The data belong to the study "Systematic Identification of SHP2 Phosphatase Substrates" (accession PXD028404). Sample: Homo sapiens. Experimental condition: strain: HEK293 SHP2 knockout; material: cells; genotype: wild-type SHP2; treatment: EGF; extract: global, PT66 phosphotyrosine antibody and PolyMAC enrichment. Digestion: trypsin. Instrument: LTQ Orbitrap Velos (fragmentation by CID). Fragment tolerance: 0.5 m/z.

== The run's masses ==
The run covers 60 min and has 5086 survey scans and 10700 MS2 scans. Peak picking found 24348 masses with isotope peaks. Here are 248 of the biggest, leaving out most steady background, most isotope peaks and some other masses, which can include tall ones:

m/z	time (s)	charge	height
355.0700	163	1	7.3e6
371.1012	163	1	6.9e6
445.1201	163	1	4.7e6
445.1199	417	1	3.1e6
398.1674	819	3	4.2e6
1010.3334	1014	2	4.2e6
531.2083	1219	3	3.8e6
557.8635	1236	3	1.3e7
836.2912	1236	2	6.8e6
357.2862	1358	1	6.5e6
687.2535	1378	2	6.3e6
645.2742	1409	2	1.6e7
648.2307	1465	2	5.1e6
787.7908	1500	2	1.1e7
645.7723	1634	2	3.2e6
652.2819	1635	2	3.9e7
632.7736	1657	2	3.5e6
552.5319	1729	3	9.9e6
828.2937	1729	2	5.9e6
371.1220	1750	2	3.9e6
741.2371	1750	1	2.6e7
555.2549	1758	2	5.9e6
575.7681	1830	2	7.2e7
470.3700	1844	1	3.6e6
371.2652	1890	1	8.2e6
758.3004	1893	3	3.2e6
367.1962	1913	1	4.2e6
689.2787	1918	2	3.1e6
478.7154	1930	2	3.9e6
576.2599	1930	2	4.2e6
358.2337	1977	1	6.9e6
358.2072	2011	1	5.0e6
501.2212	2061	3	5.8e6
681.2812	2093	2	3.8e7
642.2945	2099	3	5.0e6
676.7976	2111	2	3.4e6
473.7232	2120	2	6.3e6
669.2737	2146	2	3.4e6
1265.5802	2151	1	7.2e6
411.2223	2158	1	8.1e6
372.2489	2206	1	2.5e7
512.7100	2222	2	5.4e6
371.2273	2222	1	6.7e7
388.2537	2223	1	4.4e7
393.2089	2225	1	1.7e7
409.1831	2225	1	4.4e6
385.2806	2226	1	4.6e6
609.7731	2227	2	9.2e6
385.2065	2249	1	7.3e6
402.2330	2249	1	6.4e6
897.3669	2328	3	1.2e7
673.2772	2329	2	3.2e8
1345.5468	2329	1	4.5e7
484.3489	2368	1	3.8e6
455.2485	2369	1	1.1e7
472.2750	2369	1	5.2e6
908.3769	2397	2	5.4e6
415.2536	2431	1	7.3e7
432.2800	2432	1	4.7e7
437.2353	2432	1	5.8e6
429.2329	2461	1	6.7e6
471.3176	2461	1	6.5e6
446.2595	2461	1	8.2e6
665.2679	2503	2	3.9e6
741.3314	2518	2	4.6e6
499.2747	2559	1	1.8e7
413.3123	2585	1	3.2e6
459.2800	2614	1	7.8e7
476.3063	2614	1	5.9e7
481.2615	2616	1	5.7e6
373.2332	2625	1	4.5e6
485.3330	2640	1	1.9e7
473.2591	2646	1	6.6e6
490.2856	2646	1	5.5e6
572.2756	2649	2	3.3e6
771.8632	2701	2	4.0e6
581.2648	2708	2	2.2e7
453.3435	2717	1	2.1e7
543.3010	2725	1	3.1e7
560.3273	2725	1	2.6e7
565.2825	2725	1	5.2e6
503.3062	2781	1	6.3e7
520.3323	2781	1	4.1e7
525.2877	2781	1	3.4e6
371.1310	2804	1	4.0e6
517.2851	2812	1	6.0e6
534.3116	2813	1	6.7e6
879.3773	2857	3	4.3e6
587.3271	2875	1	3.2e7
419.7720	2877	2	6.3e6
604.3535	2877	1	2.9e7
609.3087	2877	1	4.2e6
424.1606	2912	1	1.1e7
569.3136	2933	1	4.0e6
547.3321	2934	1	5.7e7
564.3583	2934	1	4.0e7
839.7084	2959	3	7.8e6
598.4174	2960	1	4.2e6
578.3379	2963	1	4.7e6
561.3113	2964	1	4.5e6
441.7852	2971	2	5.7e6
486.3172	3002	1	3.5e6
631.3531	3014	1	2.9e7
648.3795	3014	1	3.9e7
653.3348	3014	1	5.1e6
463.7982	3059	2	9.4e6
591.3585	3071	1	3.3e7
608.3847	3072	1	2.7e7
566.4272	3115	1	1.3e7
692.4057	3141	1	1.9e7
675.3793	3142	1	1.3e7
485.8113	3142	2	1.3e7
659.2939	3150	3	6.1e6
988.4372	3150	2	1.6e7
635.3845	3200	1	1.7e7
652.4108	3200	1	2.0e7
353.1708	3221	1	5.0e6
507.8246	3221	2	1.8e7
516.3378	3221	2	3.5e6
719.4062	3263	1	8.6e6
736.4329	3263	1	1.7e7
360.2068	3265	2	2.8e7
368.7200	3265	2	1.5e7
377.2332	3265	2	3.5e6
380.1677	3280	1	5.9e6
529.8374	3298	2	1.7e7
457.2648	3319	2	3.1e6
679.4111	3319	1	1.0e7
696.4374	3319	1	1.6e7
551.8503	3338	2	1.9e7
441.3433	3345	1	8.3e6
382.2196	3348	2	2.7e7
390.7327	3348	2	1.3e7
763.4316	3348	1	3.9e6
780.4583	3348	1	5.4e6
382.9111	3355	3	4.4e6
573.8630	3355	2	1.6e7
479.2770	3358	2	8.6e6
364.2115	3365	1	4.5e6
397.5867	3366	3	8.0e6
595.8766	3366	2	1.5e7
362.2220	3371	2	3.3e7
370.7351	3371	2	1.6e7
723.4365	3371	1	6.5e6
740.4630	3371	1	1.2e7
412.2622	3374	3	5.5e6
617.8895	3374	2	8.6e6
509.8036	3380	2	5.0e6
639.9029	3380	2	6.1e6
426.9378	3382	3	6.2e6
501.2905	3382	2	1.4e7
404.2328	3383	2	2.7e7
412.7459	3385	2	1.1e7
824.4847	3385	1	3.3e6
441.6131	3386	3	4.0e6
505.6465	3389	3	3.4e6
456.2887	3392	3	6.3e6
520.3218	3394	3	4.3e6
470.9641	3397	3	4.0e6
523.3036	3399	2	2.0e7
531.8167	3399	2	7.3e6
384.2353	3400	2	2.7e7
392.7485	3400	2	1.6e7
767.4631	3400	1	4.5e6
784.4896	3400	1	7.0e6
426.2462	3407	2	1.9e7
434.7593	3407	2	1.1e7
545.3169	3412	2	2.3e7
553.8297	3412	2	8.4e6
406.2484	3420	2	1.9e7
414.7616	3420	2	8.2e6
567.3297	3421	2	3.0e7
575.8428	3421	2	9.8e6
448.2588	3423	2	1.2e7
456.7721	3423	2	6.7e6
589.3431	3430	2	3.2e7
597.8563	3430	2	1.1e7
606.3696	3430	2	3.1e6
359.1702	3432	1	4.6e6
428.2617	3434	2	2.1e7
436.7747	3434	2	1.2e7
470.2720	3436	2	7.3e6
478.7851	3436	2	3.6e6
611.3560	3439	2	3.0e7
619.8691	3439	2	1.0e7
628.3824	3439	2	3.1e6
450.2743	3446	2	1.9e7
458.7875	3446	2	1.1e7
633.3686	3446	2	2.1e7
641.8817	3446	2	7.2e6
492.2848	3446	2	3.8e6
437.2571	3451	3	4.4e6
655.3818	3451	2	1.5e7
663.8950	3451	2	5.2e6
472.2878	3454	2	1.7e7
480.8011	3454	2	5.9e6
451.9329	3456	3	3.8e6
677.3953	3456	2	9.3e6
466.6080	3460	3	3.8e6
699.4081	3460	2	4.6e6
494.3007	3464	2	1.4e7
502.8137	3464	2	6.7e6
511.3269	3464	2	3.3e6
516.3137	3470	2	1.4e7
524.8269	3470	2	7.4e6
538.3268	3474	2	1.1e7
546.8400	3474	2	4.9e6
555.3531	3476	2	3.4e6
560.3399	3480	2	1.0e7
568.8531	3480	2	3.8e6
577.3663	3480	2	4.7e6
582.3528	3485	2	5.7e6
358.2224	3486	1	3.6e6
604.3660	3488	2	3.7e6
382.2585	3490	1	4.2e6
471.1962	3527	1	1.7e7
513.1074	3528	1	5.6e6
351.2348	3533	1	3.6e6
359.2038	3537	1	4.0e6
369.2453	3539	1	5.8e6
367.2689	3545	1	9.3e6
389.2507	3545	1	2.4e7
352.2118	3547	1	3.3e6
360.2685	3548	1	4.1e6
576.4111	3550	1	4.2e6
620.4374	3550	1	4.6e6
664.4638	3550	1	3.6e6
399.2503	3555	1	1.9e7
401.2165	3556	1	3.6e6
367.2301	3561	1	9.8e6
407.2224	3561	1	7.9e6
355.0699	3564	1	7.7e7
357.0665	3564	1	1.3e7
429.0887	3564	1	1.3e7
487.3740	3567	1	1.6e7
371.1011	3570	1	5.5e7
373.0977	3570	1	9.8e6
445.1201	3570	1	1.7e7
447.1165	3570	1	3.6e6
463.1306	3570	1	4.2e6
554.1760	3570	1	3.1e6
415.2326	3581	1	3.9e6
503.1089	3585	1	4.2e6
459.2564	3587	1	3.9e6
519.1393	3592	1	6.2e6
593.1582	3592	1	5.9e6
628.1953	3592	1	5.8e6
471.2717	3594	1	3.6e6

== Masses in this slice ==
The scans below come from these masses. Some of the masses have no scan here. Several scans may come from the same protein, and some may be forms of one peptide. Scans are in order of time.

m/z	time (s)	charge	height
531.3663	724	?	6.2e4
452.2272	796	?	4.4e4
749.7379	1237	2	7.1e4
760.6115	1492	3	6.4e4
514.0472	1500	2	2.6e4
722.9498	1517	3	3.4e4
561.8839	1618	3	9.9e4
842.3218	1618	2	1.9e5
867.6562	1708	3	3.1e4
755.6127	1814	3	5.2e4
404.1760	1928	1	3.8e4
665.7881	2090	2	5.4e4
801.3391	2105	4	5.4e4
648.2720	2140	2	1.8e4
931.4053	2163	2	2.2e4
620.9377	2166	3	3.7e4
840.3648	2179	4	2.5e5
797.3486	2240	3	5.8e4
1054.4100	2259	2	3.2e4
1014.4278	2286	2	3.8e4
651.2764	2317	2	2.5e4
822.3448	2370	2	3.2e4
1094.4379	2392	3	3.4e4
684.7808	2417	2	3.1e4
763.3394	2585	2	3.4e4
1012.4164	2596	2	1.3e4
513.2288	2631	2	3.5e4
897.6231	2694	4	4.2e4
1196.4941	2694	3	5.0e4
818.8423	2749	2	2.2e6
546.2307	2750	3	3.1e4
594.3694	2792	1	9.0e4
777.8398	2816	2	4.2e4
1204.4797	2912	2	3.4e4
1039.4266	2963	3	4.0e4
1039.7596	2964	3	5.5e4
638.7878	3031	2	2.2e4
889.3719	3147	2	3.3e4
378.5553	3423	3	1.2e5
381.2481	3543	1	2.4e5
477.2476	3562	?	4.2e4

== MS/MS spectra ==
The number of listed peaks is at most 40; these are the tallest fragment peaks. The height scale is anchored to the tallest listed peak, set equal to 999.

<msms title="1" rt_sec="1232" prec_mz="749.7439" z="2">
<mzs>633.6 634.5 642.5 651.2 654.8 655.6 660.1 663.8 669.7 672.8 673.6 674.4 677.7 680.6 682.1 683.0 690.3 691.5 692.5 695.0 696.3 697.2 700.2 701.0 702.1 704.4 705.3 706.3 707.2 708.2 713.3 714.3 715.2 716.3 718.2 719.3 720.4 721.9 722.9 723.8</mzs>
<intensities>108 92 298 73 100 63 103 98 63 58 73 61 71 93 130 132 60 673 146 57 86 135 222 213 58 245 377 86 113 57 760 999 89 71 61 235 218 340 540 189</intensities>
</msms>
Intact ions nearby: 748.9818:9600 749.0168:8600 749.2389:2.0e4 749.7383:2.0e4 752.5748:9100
Fragment annotation: none made
Top candidate: unknown

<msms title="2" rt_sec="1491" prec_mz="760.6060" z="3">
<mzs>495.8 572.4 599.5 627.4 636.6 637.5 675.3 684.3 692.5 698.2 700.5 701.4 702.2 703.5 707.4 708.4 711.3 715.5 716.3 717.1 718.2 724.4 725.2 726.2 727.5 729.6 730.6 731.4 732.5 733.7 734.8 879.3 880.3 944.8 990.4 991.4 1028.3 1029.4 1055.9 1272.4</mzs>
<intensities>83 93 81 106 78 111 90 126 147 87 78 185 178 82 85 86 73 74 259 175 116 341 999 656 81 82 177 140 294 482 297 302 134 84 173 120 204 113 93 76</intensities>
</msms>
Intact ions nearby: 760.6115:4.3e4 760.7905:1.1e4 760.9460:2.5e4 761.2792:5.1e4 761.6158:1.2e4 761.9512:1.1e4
Fragment annotation: b10++ at 572.4, b12-H2O++ at 692.5, b12++ at 701.4, y7 at 879.3, b15++ at 944.8, y8-H2O at 990.4, y8-H2O isotope at 991.4, b9 at 1028.3, b9 isotope at 1029.4, b11 at 1272.4
Top candidate: GLGEHEM(ox)EEDEEDY(ph)ESSAK
Probability: 85%

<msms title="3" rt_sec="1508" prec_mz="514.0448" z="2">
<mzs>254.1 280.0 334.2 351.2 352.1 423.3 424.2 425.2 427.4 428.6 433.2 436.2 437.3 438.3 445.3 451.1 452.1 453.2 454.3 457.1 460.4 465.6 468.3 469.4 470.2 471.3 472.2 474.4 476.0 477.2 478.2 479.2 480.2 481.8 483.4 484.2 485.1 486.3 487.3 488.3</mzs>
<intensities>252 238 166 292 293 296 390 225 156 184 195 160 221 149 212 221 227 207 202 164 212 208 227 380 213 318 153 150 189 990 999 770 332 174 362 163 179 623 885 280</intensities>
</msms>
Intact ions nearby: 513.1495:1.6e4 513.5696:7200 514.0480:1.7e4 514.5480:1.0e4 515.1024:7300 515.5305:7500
Fragment annotation: none made
Top candidate: unassigned

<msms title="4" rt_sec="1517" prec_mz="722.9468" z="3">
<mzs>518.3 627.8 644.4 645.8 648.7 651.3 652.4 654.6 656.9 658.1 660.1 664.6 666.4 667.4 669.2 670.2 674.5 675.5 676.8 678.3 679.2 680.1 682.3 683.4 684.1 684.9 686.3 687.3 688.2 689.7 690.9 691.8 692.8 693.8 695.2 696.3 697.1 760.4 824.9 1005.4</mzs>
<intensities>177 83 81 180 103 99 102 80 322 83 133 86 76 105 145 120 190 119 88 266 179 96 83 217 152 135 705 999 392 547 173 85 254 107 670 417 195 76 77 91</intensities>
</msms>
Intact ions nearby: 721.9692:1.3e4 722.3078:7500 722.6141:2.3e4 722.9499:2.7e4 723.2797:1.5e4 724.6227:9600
Fragment annotation: y5 at 518.3, b11++ at 760.4, b12++ at 824.9, y8 at 1005.4
Top candidate: KEEEEEEEEY(ph)DEGSNLK with an M+1 precursor
Probability: 30%

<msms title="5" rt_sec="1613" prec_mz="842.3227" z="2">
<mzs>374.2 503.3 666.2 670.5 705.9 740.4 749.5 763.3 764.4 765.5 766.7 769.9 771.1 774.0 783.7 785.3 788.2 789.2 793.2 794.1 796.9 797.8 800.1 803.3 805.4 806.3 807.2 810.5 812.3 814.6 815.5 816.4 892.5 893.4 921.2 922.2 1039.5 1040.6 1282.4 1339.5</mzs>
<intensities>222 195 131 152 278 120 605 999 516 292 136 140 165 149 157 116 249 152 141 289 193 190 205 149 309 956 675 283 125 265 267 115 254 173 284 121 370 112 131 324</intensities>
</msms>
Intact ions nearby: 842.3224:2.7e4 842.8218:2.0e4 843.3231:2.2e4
Fragment annotation: y3 at 374.2, y4 at 503.3, y5 at 666.2, y10++ at 670.5, y11++ at 705.9, y12++ at 749.5, y6 at 763.3, y6 isotope at 764.4, y7 at 892.5, y7 isotope at 893.4, b8 at 921.2, b8 isotope at 922.2, y8 at 1039.5, y8 isotope at 1040.6, y9 at 1282.4, y10 at 1339.5
Top candidate: GESAGY(ph)M(ox)EPYEAQR
Probability: 99%

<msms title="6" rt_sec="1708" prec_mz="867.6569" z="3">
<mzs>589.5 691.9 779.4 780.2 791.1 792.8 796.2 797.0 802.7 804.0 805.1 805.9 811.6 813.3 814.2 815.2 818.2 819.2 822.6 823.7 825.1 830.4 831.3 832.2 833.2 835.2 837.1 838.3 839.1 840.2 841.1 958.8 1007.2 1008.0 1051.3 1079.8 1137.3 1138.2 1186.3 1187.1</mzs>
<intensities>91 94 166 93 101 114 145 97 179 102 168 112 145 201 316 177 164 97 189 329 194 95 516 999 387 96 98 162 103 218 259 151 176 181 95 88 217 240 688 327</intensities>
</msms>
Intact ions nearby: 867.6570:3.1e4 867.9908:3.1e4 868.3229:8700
Fragment annotation: y6-H2O at 818.2, y6-H2O isotope at 819.2, prec-H3PO4+++ at 835.2, y17++ at 1007.2, y21++ at 1186.3
Top candidate: TEDGGEFEEGASENNAKES(ph)S(ph)PEK
Probability: 35%
Lower-ranked matches: TEDGGEFEEGAS(ph)ENNAKESS(ph)PEK 20%

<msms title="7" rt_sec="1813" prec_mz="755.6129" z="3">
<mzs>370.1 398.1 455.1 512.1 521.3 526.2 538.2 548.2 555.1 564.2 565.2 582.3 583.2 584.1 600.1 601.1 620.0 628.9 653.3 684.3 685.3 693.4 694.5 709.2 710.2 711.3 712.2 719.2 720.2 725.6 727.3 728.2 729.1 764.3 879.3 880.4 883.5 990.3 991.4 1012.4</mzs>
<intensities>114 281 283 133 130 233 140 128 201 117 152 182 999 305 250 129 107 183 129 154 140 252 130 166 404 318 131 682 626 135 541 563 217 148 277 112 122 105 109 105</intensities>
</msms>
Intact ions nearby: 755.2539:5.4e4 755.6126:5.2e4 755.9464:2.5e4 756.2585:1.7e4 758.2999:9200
Fragment annotation: y5 at 521.3, b10++ at 564.2, b11++ at 628.9, b12-H2O++ at 684.3, b12++ at 693.4, y6 at 764.3, y7 at 879.3, y7 isotope at 880.4, b8 at 883.5, y8-H2O at 990.3, b9 at 1012.4
Top candidate: GLGEHEMEEDEEDY(ph)ESSAK with an M+1 precursor
Probability: 55%
Lower-ranked matches: GLGEHEMEEDEEDYESS(ph)AK with an M+1 precursor 20%; GLGEHEMEEDEEDYES(ph)SAK with an M+1 precursor 15%

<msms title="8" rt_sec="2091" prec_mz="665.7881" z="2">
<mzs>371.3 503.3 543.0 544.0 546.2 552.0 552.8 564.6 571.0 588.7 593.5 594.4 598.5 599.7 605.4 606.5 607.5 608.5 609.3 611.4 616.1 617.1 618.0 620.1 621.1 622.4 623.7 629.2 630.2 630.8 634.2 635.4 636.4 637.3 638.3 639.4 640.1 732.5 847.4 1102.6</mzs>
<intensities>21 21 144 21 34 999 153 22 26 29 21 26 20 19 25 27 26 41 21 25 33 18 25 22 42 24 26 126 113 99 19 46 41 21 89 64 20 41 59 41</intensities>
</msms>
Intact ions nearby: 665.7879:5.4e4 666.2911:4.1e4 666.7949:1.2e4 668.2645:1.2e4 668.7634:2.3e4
Fragment annotation: y8++ at 503.3, y9-H2O++ at 543.0, y3 at 546.2, y9++ at 552.0, y10++ at 608.5, y5 at 732.5, y6 at 847.4, y9 at 1102.6
Top candidate: DLPSADSVQY(ph)R
Probability: 80%
Lower-ranked matches: DLPSADS(ph)VQYR 15%

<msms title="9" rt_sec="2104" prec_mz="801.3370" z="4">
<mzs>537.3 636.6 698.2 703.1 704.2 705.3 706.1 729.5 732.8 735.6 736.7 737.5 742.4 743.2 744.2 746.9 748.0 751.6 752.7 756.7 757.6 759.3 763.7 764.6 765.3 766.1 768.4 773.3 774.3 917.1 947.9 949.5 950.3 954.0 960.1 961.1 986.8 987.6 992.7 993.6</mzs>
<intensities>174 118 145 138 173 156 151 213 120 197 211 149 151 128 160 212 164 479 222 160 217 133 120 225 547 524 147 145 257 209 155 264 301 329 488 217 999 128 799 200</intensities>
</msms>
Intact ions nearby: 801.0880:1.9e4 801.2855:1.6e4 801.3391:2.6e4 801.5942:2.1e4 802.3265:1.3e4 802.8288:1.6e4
Fragment annotation: none made
Top candidate: no reliable match

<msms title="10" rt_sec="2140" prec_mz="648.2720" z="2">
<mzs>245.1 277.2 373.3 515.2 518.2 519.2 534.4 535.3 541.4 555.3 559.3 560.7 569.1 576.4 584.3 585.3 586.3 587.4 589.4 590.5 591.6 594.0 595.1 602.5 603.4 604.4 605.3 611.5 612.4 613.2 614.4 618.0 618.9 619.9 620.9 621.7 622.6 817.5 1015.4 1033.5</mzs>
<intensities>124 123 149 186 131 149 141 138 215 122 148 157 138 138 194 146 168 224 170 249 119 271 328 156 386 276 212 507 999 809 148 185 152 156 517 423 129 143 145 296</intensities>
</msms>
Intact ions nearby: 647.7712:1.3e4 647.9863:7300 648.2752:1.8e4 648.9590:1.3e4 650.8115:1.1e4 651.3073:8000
Fragment annotation: b2-NH3 at 245.1, b5-NH3 at 518.2, y3 at 519.2, y6 at 817.5, y8-H2O at 1015.4, y8 at 1033.5
Top candidate: NFDTGLQEY(ph)K with an M+1 precursor
Probability: 75%

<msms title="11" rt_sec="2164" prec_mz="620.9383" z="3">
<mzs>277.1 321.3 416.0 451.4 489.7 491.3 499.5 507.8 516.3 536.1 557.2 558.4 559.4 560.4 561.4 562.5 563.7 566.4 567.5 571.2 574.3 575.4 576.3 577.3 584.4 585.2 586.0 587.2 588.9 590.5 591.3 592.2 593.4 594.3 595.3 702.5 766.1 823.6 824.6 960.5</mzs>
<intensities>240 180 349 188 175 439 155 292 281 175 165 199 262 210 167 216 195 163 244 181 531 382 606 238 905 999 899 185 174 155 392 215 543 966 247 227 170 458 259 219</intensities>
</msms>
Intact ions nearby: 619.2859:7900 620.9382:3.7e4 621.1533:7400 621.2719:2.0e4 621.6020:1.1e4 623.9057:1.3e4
Fragment annotation: y7++ at 451.4, b5 or b10++ at 516.3, y4 at 574.3, y5 at 702.5, b13++ at 766.1, b9 at 960.5
Top candidate: VDATEESDLAQQY(ph)GVR
Probability: 90%

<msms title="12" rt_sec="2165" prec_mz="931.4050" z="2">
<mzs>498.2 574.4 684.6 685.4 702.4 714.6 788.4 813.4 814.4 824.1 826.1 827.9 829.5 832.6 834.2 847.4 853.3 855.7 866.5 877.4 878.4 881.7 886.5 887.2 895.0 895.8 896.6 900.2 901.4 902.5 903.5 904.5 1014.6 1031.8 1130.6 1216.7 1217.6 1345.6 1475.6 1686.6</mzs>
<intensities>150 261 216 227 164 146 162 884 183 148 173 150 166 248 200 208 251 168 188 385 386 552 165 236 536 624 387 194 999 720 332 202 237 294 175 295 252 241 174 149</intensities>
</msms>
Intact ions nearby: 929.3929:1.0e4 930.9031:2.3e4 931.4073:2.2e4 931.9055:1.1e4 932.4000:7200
Fragment annotation: b5-H2O at 498.2, y4 at 574.4, y5-NH3 at 685.4, y5 at 702.4, y13++ at 788.4, y6-NH3 at 813.4, y6-NH3 isotope at 814.4, y14++ at 824.1, b8-H2O at 829.5, b8 at 847.4, y15++ at 881.7, y7 at 901.4, y7 isotope at 902.5, y8 at 1014.6, y10 at 1216.7, y10 isotope at 1217.6, y11 at 1345.6
Top candidate: VDATEESDLAQQY(ph)GVR with an M+1 precursor
Probability: 99%

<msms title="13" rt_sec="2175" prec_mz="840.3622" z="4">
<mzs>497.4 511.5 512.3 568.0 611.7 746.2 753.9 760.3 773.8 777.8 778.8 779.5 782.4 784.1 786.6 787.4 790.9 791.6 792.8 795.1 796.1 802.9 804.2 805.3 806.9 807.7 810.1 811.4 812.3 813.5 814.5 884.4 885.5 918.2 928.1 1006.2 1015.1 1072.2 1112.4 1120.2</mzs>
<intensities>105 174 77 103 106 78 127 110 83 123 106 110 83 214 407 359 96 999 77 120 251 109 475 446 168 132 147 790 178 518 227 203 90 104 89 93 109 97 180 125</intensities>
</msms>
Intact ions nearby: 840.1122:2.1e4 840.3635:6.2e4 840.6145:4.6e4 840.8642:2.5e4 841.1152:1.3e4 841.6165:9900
Fragment annotation: none made
Top candidate: unassigned

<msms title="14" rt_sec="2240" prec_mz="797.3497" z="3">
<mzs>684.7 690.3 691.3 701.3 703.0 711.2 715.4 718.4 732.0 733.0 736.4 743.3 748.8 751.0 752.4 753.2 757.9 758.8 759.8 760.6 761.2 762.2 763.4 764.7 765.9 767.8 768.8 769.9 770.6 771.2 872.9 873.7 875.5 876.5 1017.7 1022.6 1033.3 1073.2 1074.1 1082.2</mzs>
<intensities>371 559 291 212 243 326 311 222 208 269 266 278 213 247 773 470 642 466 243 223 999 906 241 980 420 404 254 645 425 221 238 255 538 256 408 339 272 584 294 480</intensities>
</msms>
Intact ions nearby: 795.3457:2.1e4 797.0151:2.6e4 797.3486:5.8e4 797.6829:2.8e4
Fragment annotation: b13++ at 684.7, y7-H3PO4 at 690.3, y7-H3PO4 isotope at 691.3, y6 at 701.3, b14++ at 757.9, prec-H3PO4+++ at 764.7, y7-NH3 at 771.2, b17++ at 873.7, y8 or y17-H3PO4++ at 875.5, y19++ at 1017.7, y9 at 1022.6, y20++ at 1082.2
Top candidate: LLEGEDAHLSSSQFSSGS(ph)QSSR with an M+1 precursor
Probability: 25%
Lower-ranked matches: LLEGEDAHLSSSQFSSGSQSS(ph)R with an M+1 precursor 25%; LLEGEDAHLSSSQFSSGSQS(ph)SR with an M+1 precursor 20%

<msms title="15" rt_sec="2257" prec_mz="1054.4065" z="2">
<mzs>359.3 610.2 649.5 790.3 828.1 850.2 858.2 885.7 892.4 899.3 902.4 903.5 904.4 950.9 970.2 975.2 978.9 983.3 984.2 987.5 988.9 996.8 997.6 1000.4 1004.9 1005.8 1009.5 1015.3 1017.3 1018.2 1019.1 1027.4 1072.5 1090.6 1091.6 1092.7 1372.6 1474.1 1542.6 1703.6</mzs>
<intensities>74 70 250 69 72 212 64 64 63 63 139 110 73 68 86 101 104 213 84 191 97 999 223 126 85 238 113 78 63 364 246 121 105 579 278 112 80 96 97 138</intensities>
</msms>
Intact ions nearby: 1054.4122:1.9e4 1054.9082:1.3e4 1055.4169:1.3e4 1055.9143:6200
Fragment annotation: y7 at 649.5, y8 at 892.4, b8-H2O at 1000.4, prec-H3PO4++ at 1005.8, b9-H3PO4 at 1017.3, b8 at 1018.2, b8 isotope at 1019.1, y10-H2O at 1072.5, y10 at 1090.6, y10 isotope at 1091.6, y12 at 1372.6, b12-H2O at 1542.6, y15 at 1703.6
Top candidate: YLQDDTS(ph)DPTY(ph)TSSLGGK
Probability: 35%
Lower-ranked matches: Y(ph)LQDDTSDPTY(ph)TSSLGGK 15%; YLQDDT(ph)SDPTY(ph)TSSLGGK 15%

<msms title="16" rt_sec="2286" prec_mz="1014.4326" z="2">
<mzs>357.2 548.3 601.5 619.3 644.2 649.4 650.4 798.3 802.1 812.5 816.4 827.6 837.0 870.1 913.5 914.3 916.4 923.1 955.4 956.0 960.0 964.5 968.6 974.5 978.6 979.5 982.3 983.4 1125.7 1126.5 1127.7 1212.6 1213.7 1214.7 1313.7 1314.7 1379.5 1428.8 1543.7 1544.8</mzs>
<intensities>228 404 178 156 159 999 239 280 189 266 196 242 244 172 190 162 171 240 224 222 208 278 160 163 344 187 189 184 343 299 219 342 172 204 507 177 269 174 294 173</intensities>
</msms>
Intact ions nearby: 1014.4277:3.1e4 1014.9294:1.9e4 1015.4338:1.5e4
Fragment annotation: b2 at 357.2, y6 at 548.3, y7 at 649.4, y7 isotope at 650.4, b6-H2O at 798.3, y8 at 812.5, b6 at 816.4, y16-H2O++ at 827.6, y9 at 913.5, y11 at 1125.7, y11 isotope at 1126.5, y12 at 1212.6, y12 isotope at 1213.7, y13 at 1313.7, y13 isotope at 1314.7, b11 at 1379.5, y14 at 1428.8, y15 at 1543.7, y15 isotope at 1544.8
Top candidate: Y(ph)LQDDTSDPTYTSSLGGK
Probability: 99%

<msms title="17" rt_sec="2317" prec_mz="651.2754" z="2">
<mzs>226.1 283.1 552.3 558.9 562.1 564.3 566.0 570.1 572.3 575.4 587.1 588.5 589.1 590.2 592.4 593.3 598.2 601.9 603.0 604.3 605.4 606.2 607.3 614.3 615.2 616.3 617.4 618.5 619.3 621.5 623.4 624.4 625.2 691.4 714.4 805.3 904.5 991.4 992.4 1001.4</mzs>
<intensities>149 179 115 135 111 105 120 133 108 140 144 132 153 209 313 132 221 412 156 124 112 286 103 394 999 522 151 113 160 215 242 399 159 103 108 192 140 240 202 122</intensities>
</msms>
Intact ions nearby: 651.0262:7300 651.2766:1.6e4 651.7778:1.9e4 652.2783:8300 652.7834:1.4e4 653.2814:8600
Fragment annotation: a2 at 283.1, y4 at 592.4, y5 at 691.4, y6 at 805.3, y7 at 904.5, y8 at 991.4
Top candidate: FYSVNVDY(ph)SK
Probability: 80%
Lower-ranked matches: FYSVNVDYS(ph)K 15%

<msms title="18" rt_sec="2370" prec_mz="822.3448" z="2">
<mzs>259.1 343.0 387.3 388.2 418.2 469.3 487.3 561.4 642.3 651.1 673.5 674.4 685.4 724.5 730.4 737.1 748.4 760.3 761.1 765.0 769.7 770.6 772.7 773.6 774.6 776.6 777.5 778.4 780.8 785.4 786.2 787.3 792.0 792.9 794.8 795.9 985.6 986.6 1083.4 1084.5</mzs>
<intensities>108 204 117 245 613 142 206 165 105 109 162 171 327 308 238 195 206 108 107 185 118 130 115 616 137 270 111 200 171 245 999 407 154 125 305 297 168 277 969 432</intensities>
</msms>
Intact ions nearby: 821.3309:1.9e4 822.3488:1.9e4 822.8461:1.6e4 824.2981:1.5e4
Fragment annotation: b5 at 561.4, y5 at 685.4, b7-NH3 at 770.6, prec-H3PO4++ at 773.6, y9-H3PO4 at 985.6, y8 at 986.6, y9 at 1083.4, y9 isotope at 1084.5
Top candidate: FGVEQPEGDEDLT(ph)K
Probability: 90%

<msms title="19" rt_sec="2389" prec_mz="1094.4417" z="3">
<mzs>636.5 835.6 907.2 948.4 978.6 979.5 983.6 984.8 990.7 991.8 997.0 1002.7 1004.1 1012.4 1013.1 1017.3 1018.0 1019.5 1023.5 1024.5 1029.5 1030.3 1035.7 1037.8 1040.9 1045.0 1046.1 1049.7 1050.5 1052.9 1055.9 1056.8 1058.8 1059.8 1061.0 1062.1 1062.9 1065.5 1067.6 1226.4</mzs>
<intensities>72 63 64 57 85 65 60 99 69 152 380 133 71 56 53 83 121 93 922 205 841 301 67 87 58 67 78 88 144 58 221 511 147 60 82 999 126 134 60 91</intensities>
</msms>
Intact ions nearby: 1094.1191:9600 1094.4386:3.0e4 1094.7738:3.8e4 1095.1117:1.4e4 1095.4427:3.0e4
Fragment annotation: none made
Top candidate: none found

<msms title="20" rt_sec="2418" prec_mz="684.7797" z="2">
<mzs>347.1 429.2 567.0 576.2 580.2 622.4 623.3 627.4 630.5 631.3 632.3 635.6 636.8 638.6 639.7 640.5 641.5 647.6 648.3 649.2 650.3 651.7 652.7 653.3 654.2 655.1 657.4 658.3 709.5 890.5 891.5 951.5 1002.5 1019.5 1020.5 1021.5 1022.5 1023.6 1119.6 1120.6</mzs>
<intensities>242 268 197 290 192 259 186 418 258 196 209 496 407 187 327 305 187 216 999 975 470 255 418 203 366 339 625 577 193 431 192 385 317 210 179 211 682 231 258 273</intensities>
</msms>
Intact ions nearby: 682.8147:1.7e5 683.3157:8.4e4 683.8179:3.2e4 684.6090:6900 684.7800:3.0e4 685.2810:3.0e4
Fragment annotation: b3 at 347.1, y4-NH3 at 429.2, y9++ or y5-NH3 at 576.2, y7 at 951.5, y8 at 1022.5, y8 isotope at 1023.6
Top candidate: M(ox)AQAY(ph)DFALDK
Probability: 90%

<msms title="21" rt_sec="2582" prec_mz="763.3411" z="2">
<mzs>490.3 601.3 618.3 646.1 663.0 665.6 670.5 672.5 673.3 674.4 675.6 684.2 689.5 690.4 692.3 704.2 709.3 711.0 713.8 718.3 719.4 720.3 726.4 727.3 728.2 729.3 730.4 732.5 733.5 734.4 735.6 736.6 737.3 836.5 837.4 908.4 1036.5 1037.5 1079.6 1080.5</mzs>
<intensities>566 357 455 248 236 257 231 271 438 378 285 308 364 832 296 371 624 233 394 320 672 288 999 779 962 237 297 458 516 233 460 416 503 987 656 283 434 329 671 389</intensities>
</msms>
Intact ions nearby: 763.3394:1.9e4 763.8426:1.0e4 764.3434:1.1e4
Fragment annotation: y4 at 490.3, y5 at 618.3, y6-NH3 or b5-H2O at 672.5, y6 at 689.5, b5 at 690.4, y7 at 836.5, b7 at 908.4, b8 at 1036.5, b8 isotope at 1037.5, y8 at 1079.6, y8 isotope at 1080.5
Top candidate: FAEVY(ph)FAQSQQK
Probability: 90%

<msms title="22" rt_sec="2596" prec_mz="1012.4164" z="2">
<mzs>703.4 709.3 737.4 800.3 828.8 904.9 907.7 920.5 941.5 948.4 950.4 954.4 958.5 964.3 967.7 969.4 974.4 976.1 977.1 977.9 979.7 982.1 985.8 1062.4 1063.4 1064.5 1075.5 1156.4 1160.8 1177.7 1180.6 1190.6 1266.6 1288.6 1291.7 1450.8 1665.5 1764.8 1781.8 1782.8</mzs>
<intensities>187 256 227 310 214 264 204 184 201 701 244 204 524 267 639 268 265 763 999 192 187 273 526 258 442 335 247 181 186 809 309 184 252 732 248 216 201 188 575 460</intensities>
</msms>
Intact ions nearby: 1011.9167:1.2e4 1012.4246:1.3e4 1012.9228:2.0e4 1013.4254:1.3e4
Fragment annotation: y8 at 948.4, y9 at 1063.4, y9 isotope at 1064.5, y10 at 1177.7, b13 at 1665.5, b14 at 1764.8
Top candidate: ETVY[+79.9663]C[+58.0055]LNDDDETEVLK
Probability: 65%
Lower-ranked matches: ET[+79.9663]VYC[+58.0055]LNDDDETEVLK 25%

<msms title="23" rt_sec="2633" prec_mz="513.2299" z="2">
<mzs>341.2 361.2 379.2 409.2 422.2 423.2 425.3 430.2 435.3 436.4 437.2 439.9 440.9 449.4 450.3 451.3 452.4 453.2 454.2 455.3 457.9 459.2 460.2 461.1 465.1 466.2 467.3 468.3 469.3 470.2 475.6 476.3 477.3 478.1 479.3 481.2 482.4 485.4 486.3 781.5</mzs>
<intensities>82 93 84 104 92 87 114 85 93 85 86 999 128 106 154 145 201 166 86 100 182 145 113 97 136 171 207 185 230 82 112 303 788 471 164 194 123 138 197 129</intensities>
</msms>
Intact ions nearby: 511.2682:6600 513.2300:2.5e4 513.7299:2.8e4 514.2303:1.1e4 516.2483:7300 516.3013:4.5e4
Fragment annotation: b5-H2O at 430.2, y5 at 477.3
Top candidate: SSSEGTAGSSR
Probability: 60%

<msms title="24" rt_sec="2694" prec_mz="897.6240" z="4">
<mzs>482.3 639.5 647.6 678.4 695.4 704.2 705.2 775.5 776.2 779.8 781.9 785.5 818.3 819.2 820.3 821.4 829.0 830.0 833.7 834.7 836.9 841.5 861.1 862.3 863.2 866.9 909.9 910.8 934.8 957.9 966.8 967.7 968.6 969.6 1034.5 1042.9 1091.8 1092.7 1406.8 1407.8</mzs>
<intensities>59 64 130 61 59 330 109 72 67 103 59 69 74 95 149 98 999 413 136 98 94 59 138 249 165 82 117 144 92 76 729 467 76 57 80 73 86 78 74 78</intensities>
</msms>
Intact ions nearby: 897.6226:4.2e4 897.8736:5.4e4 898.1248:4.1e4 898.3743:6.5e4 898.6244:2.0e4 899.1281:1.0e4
Fragment annotation: b12++ at 647.6, b13++ at 704.2, y14-H3PO4++ at 779.8, b8 at 819.2, y14++ at 829.0, b17++ at 909.9, b18++ at 966.8, y19++ at 1091.8, b13 at 1406.8, b13 isotope at 1407.8
Top candidate: M(ox)LPHAPGVQM(ox)QAIPEDAIPEES(ph)GDEDEDDPDK
Probability: 85%

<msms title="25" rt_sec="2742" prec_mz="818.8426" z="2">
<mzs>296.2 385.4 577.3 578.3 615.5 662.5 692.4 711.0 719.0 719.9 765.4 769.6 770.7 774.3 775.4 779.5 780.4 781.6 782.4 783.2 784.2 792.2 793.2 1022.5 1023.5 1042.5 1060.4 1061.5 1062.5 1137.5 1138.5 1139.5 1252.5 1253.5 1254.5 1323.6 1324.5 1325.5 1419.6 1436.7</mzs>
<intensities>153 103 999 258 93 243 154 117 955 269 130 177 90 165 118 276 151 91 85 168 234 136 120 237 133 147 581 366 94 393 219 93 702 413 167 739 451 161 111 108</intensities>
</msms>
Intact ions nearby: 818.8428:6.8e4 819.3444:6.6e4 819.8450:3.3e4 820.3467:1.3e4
Fragment annotation: b3-H2O at 296.2, b4 at 385.4, y5 at 577.3, y5 isotope at 578.3, b6 at 615.5, y11++ at 662.5, y6 at 692.4, y12++ at 719.0, y13++ at 769.6, y7 at 779.5, y7 isotope at 780.4, y8 at 1022.5, y8 isotope at 1023.5, b9-H2O at 1042.5, b9 at 1060.4, b9 isotope at 1061.5, y9 at 1137.5, y9 isotope at 1138.5, y10 at 1252.5, y10 isotope at 1253.5, y11 at 1323.6, y11 isotope at 1324.5, b12 at 1419.6, y12 at 1436.7
Top candidate: VTIADDY(ph)SDPFDAK
Probability: 99%

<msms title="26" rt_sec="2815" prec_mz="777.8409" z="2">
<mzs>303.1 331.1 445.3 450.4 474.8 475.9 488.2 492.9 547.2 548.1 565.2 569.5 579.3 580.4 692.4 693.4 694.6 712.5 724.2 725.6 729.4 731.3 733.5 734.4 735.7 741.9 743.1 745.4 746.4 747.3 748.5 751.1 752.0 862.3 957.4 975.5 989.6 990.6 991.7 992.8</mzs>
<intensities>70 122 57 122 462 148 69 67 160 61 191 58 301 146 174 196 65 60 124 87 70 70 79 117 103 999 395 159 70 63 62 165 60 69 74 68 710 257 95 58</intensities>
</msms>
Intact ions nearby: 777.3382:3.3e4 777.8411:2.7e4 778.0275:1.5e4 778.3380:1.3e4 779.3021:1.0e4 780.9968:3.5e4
Fragment annotation: b4 at 450.4, b5-H2O at 547.2, b5-H2O isotope at 548.1, b5 at 565.2, y5-H2O at 579.3, y5-H2O isotope at 580.4, b7 at 733.5
Top candidate: KS(ph)PGDPAKPASS(ph)PR
Probability: 45%
Lower-ranked matches: KS(ph)PGDPAKPAS(ph)SPR 10%

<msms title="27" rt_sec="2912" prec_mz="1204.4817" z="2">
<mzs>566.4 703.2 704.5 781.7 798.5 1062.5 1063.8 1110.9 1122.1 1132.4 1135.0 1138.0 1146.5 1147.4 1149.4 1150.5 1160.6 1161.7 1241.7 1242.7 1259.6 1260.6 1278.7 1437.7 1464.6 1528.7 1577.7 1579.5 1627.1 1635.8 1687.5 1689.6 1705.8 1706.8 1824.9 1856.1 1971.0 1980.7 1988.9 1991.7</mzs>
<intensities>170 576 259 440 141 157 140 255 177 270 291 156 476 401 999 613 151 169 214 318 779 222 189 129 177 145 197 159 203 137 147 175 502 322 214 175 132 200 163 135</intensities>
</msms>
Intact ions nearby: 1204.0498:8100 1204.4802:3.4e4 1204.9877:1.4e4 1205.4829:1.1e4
Fragment annotation: y6 at 703.2, y9 at 1062.5, b11 at 1146.5, b11 isotope at 1147.4, y10 at 1149.4, y10 isotope at 1150.5, b12-H2O at 1241.7, b12 at 1259.6, b12 isotope at 1260.6, y13 at 1464.6, y14 at 1579.5, b16 at 1705.8, b16 isotope at 1706.8, b19-H2O at 1971.0, b19 at 1988.9
Top candidate: SVIEGVDEDSDISDDEPSVY(ph)SA
Probability: 80%
Lower-ranked matches: SVIEGVDEDSDISDDEPSVYS(ph)A 10%

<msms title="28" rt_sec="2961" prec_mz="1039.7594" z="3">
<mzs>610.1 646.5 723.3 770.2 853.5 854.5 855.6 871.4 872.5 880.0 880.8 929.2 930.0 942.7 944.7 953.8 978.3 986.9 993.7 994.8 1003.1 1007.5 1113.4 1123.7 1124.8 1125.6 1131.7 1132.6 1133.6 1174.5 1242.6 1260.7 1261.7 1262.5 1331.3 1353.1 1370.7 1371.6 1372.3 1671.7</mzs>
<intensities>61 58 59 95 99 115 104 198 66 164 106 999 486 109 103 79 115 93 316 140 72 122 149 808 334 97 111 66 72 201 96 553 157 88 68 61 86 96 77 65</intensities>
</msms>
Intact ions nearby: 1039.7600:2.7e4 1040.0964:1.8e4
Fragment annotation: y13++ at 723.3, b6 at 770.2, b7-H2O at 853.5, b7-NH3 at 854.5, b7 at 871.4, b7 isotope at 872.5, b15++ or y17-H3PO4++ at 880.0, y17++ at 929.2, y8 at 942.7, y18-H3PO4++ at 944.7, b17-H2O++ at 978.3, b17++ at 986.9, y18++ at 993.7, y20++ at 1123.7, b9 or b20++ at 1131.7, y21++ at 1174.5, b10-H2O or y11-NH3 at 1242.6, b10 at 1260.7, b10 isotope at 1261.7, y23++ at 1353.1, b14 at 1671.7
Top candidate: GIQLY(ph)DTPYEPEGQSVDSDSESTVS(ph)PR with an M+1 precursor
Probability: 45%
Lower-ranked matches: GIQLY(ph)DTPYEPEGQSVDSDS(ph)ESTVSPR with an M+1 precursor 10%; GIQLY(ph)DTPYEPEGQSVDSDSES(ph)TVSPR with an M+1 precursor 10%; GIQLY(ph)DTPYEPEGQSVDSDSEST(ph)VSPR with an M+1 precursor 5%

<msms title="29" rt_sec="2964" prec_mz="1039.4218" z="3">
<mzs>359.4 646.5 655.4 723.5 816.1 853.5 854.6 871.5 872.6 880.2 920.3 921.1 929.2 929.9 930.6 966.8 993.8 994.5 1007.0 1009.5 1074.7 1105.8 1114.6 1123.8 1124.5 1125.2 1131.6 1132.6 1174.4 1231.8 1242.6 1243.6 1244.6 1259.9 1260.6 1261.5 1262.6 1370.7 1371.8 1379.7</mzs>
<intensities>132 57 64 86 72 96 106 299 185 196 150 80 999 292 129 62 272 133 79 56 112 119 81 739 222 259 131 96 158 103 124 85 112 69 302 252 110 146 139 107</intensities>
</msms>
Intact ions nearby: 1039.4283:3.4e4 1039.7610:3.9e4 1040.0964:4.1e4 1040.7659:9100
Fragment annotation: y3 at 359.4, y6 at 646.5, b5 at 655.4, y13++ at 723.5, y15++ at 816.1, b7-H2O at 853.5, b15++ or y17-H3PO4++ at 880.2, y17++ at 929.2, y18++ at 993.8, prec-H3PO4+++ at 1007.0, y20-H3PO4++ or y19++ at 1074.7, b9-NH3 or y20-H2O++ at 1114.6, y20++ at 1123.8, y21-H3PO4++ at 1125.2, b9 at 1131.6, b9 isotope at 1132.6, y21++ at 1174.4, y22++ at 1231.8, b10-H2O or y11-NH3 at 1242.6, b10 at 1260.6, b10 isotope at 1261.5, b24-H2O++ at 1370.7, b24++ at 1379.7
Top candidate: GIQLY(ph)DTPYEPEGQSVDSDS(ph)ESTVSPR
Probability: 30%
Lower-ranked matches: GIQLY(ph)DTPYEPEGQSVDS(ph)DSESTVSPR 25%; GIQLY(ph)DTPYEPEGQS(ph)VDSDSESTVSPR 15%; GIQLY(ph)DTPYEPEGQSVDSDSES(ph)TVSPR 10%

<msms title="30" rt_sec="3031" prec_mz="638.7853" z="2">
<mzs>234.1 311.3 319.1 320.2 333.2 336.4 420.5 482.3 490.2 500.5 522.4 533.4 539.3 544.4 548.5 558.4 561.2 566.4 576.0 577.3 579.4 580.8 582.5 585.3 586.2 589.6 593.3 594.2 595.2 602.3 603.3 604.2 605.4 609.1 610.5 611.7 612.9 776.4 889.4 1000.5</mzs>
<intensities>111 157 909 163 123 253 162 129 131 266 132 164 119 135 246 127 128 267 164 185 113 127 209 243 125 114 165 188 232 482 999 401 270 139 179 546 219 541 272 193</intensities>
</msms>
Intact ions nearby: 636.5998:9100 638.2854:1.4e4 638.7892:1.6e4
Fragment annotation: y2 at 333.2, b5-H2O at 482.3, b5 at 500.5, y4 at 533.4, y8++ at 566.4, y5 at 776.4, y6 at 889.4, y7-H2O at 1000.5
Top candidate: SGLELY(ph)AEWK with an M+1 precursor
Probability: 99%

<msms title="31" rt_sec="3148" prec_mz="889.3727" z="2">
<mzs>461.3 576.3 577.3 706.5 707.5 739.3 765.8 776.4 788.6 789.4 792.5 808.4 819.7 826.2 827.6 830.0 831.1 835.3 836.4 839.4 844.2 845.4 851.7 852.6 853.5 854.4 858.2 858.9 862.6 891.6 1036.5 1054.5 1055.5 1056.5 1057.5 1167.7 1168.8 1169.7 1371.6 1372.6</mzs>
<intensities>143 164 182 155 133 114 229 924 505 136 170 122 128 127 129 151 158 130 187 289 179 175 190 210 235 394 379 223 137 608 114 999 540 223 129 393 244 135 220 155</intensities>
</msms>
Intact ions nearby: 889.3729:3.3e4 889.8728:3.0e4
Fragment annotation: y3 at 461.3, y4 at 576.3, y6 at 776.4, y13++ at 788.6, y14-H2O++ at 830.0, y7 at 891.6, y8-H2O at 1036.5, y8 at 1054.5, y8 isotope at 1055.5, y9 at 1167.7, y9 isotope at 1168.8, y11 at 1371.6, y11 isotope at 1372.6
Top candidate: TTGFGM(ox)IYDSLDY(ph)AK
Probability: 98%

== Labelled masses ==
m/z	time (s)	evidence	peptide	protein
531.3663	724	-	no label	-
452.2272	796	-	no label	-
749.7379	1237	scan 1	no label	-
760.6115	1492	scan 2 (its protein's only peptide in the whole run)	GLGEHEM(ox)EEDEEDY(ph)ESSAK	LNPEP (rests on one peptide)
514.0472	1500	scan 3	no label	-
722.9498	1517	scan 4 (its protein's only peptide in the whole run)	KEEEEEEEEY(ph)DEGSNLK with an M+1 precursor (only a guess)	MLEC, if the peptide is right (rests on one peptide)
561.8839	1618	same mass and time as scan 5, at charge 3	GESAGY(ph)M(ox)EPYEAQR	SHB
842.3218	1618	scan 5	GESAGY(ph)M(ox)EPYEAQR	SHB
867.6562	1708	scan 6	TEDGGEFEEGASENNAKES(ph)S(ph)PEK (only a guess)	HTATSF1, if the peptide is right
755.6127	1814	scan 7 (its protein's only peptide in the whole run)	GLGEHEMEEDEEDY(ph)ESSAK with an M+1 precursor (site uncertain)	LNPEP (rests on one peptide)
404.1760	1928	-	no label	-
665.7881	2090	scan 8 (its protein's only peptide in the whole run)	DLPSADSVQY(ph)R (site uncertain)	NUP205 (rests on one peptide)
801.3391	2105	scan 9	no label	-
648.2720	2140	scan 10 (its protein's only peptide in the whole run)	NFDTGLQEY(ph)K with an M+1 precursor (uncertain)	OCLN, if the peptide is right (rests on one peptide)
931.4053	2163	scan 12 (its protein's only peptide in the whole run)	VDATEESDLAQQY(ph)GVR with an M+1 precursor	P4HB (rests on one peptide)
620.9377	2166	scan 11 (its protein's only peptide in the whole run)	VDATEESDLAQQY(ph)GVR	P4HB (rests on one peptide)
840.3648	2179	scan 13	no label	-
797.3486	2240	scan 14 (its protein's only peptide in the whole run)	LLEGEDAHLSSSQFSSGS(ph)QSSR with an M+1 precursor (only a guess)	KRT14 (or a close relative), a contaminant, if the peptide is right (rests on one peptide)
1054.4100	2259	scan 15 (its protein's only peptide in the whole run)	YLQDDTS(ph)DPTY(ph)TSSLGGK (only a guess)	EPHB1, if the peptide is right (rests on one peptide)
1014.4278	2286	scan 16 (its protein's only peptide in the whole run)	Y(ph)LQDDTSDPTYTSSLGGK	EPHB1 (rests on one peptide)
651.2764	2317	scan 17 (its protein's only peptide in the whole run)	FYSVNVDY(ph)SK (site uncertain)	NDUFA4 (rests on one peptide)
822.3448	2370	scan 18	FGVEQPEGDEDLT(ph)K	POLR2A
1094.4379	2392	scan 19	no label	-
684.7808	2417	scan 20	M(ox)AQAY(ph)DFALDK	CSTF3
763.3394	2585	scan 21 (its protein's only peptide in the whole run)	FAEVY(ph)FAQSQQK	MLEC (rests on one peptide)
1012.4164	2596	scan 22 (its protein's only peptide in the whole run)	ETVY[+79.9663]C[+58.0055]LNDDDETEVLK (site uncertain)	XRCC5 (rests on one peptide)
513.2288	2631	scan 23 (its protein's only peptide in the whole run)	SSSEGTAGSSR (uncertain)	CCSER1, if the peptide is right (rests on one peptide)
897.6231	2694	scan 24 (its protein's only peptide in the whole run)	M(ox)LPHAPGVQM(ox)QAIPEDAIPEES(ph)GDEDEDDPDK	HDAC1 (rests on one peptide)
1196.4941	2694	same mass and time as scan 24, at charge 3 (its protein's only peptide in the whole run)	M(ox)LPHAPGVQM(ox)QAIPEDAIPEES(ph)GDEDEDDPDK	HDAC1 (rests on one peptide)
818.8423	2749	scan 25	VTIADDY(ph)SDPFDAK	SHB
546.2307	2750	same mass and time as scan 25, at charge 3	VTIADDY(ph)SDPFDAK	SHB
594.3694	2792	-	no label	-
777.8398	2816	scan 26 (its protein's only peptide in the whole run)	KS(ph)PGDPAKPASS(ph)PR (only a guess)	HJURP, if the peptide is right (rests on one peptide)
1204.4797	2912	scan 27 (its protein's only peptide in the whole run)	SVIEGVDEDSDISDDEPSVY(ph)SA (site uncertain)	LMBRD1 (rests on one peptide)
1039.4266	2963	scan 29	GIQLY(ph)DTPYEPEGQSVDSDS(ph)ESTVSPR (only a guess)	SHB, if the peptide is right
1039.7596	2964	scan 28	GIQLY(ph)DTPYEPEGQSVDSDSESTVS(ph)PR with an M+1 precursor (only a guess)	SHB, if the peptide is right
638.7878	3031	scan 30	SGLELY(ph)AEWK with an M+1 precursor	POLR2A
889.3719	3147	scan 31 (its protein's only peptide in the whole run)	TTGFGM(ox)IYDSLDY(ph)AK	RPS24 (rests on one peptide)
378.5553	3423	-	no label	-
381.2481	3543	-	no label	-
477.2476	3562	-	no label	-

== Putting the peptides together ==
- Scans 5 and 25: 2 peptides of SH2 domain-containing adapter protein B (SHB, Q15464). These scans cover residues 240-253 and 263-276 of its 509 residues. Scans 28 and 29 may belong here too.
- Scans 18 and 30: 2 peptides of DNA-directed RNA polymerase II subunit RPB1 (POLR2A, P24928). These scans cover residues 164-177 and 194-203 of its 1970 residues.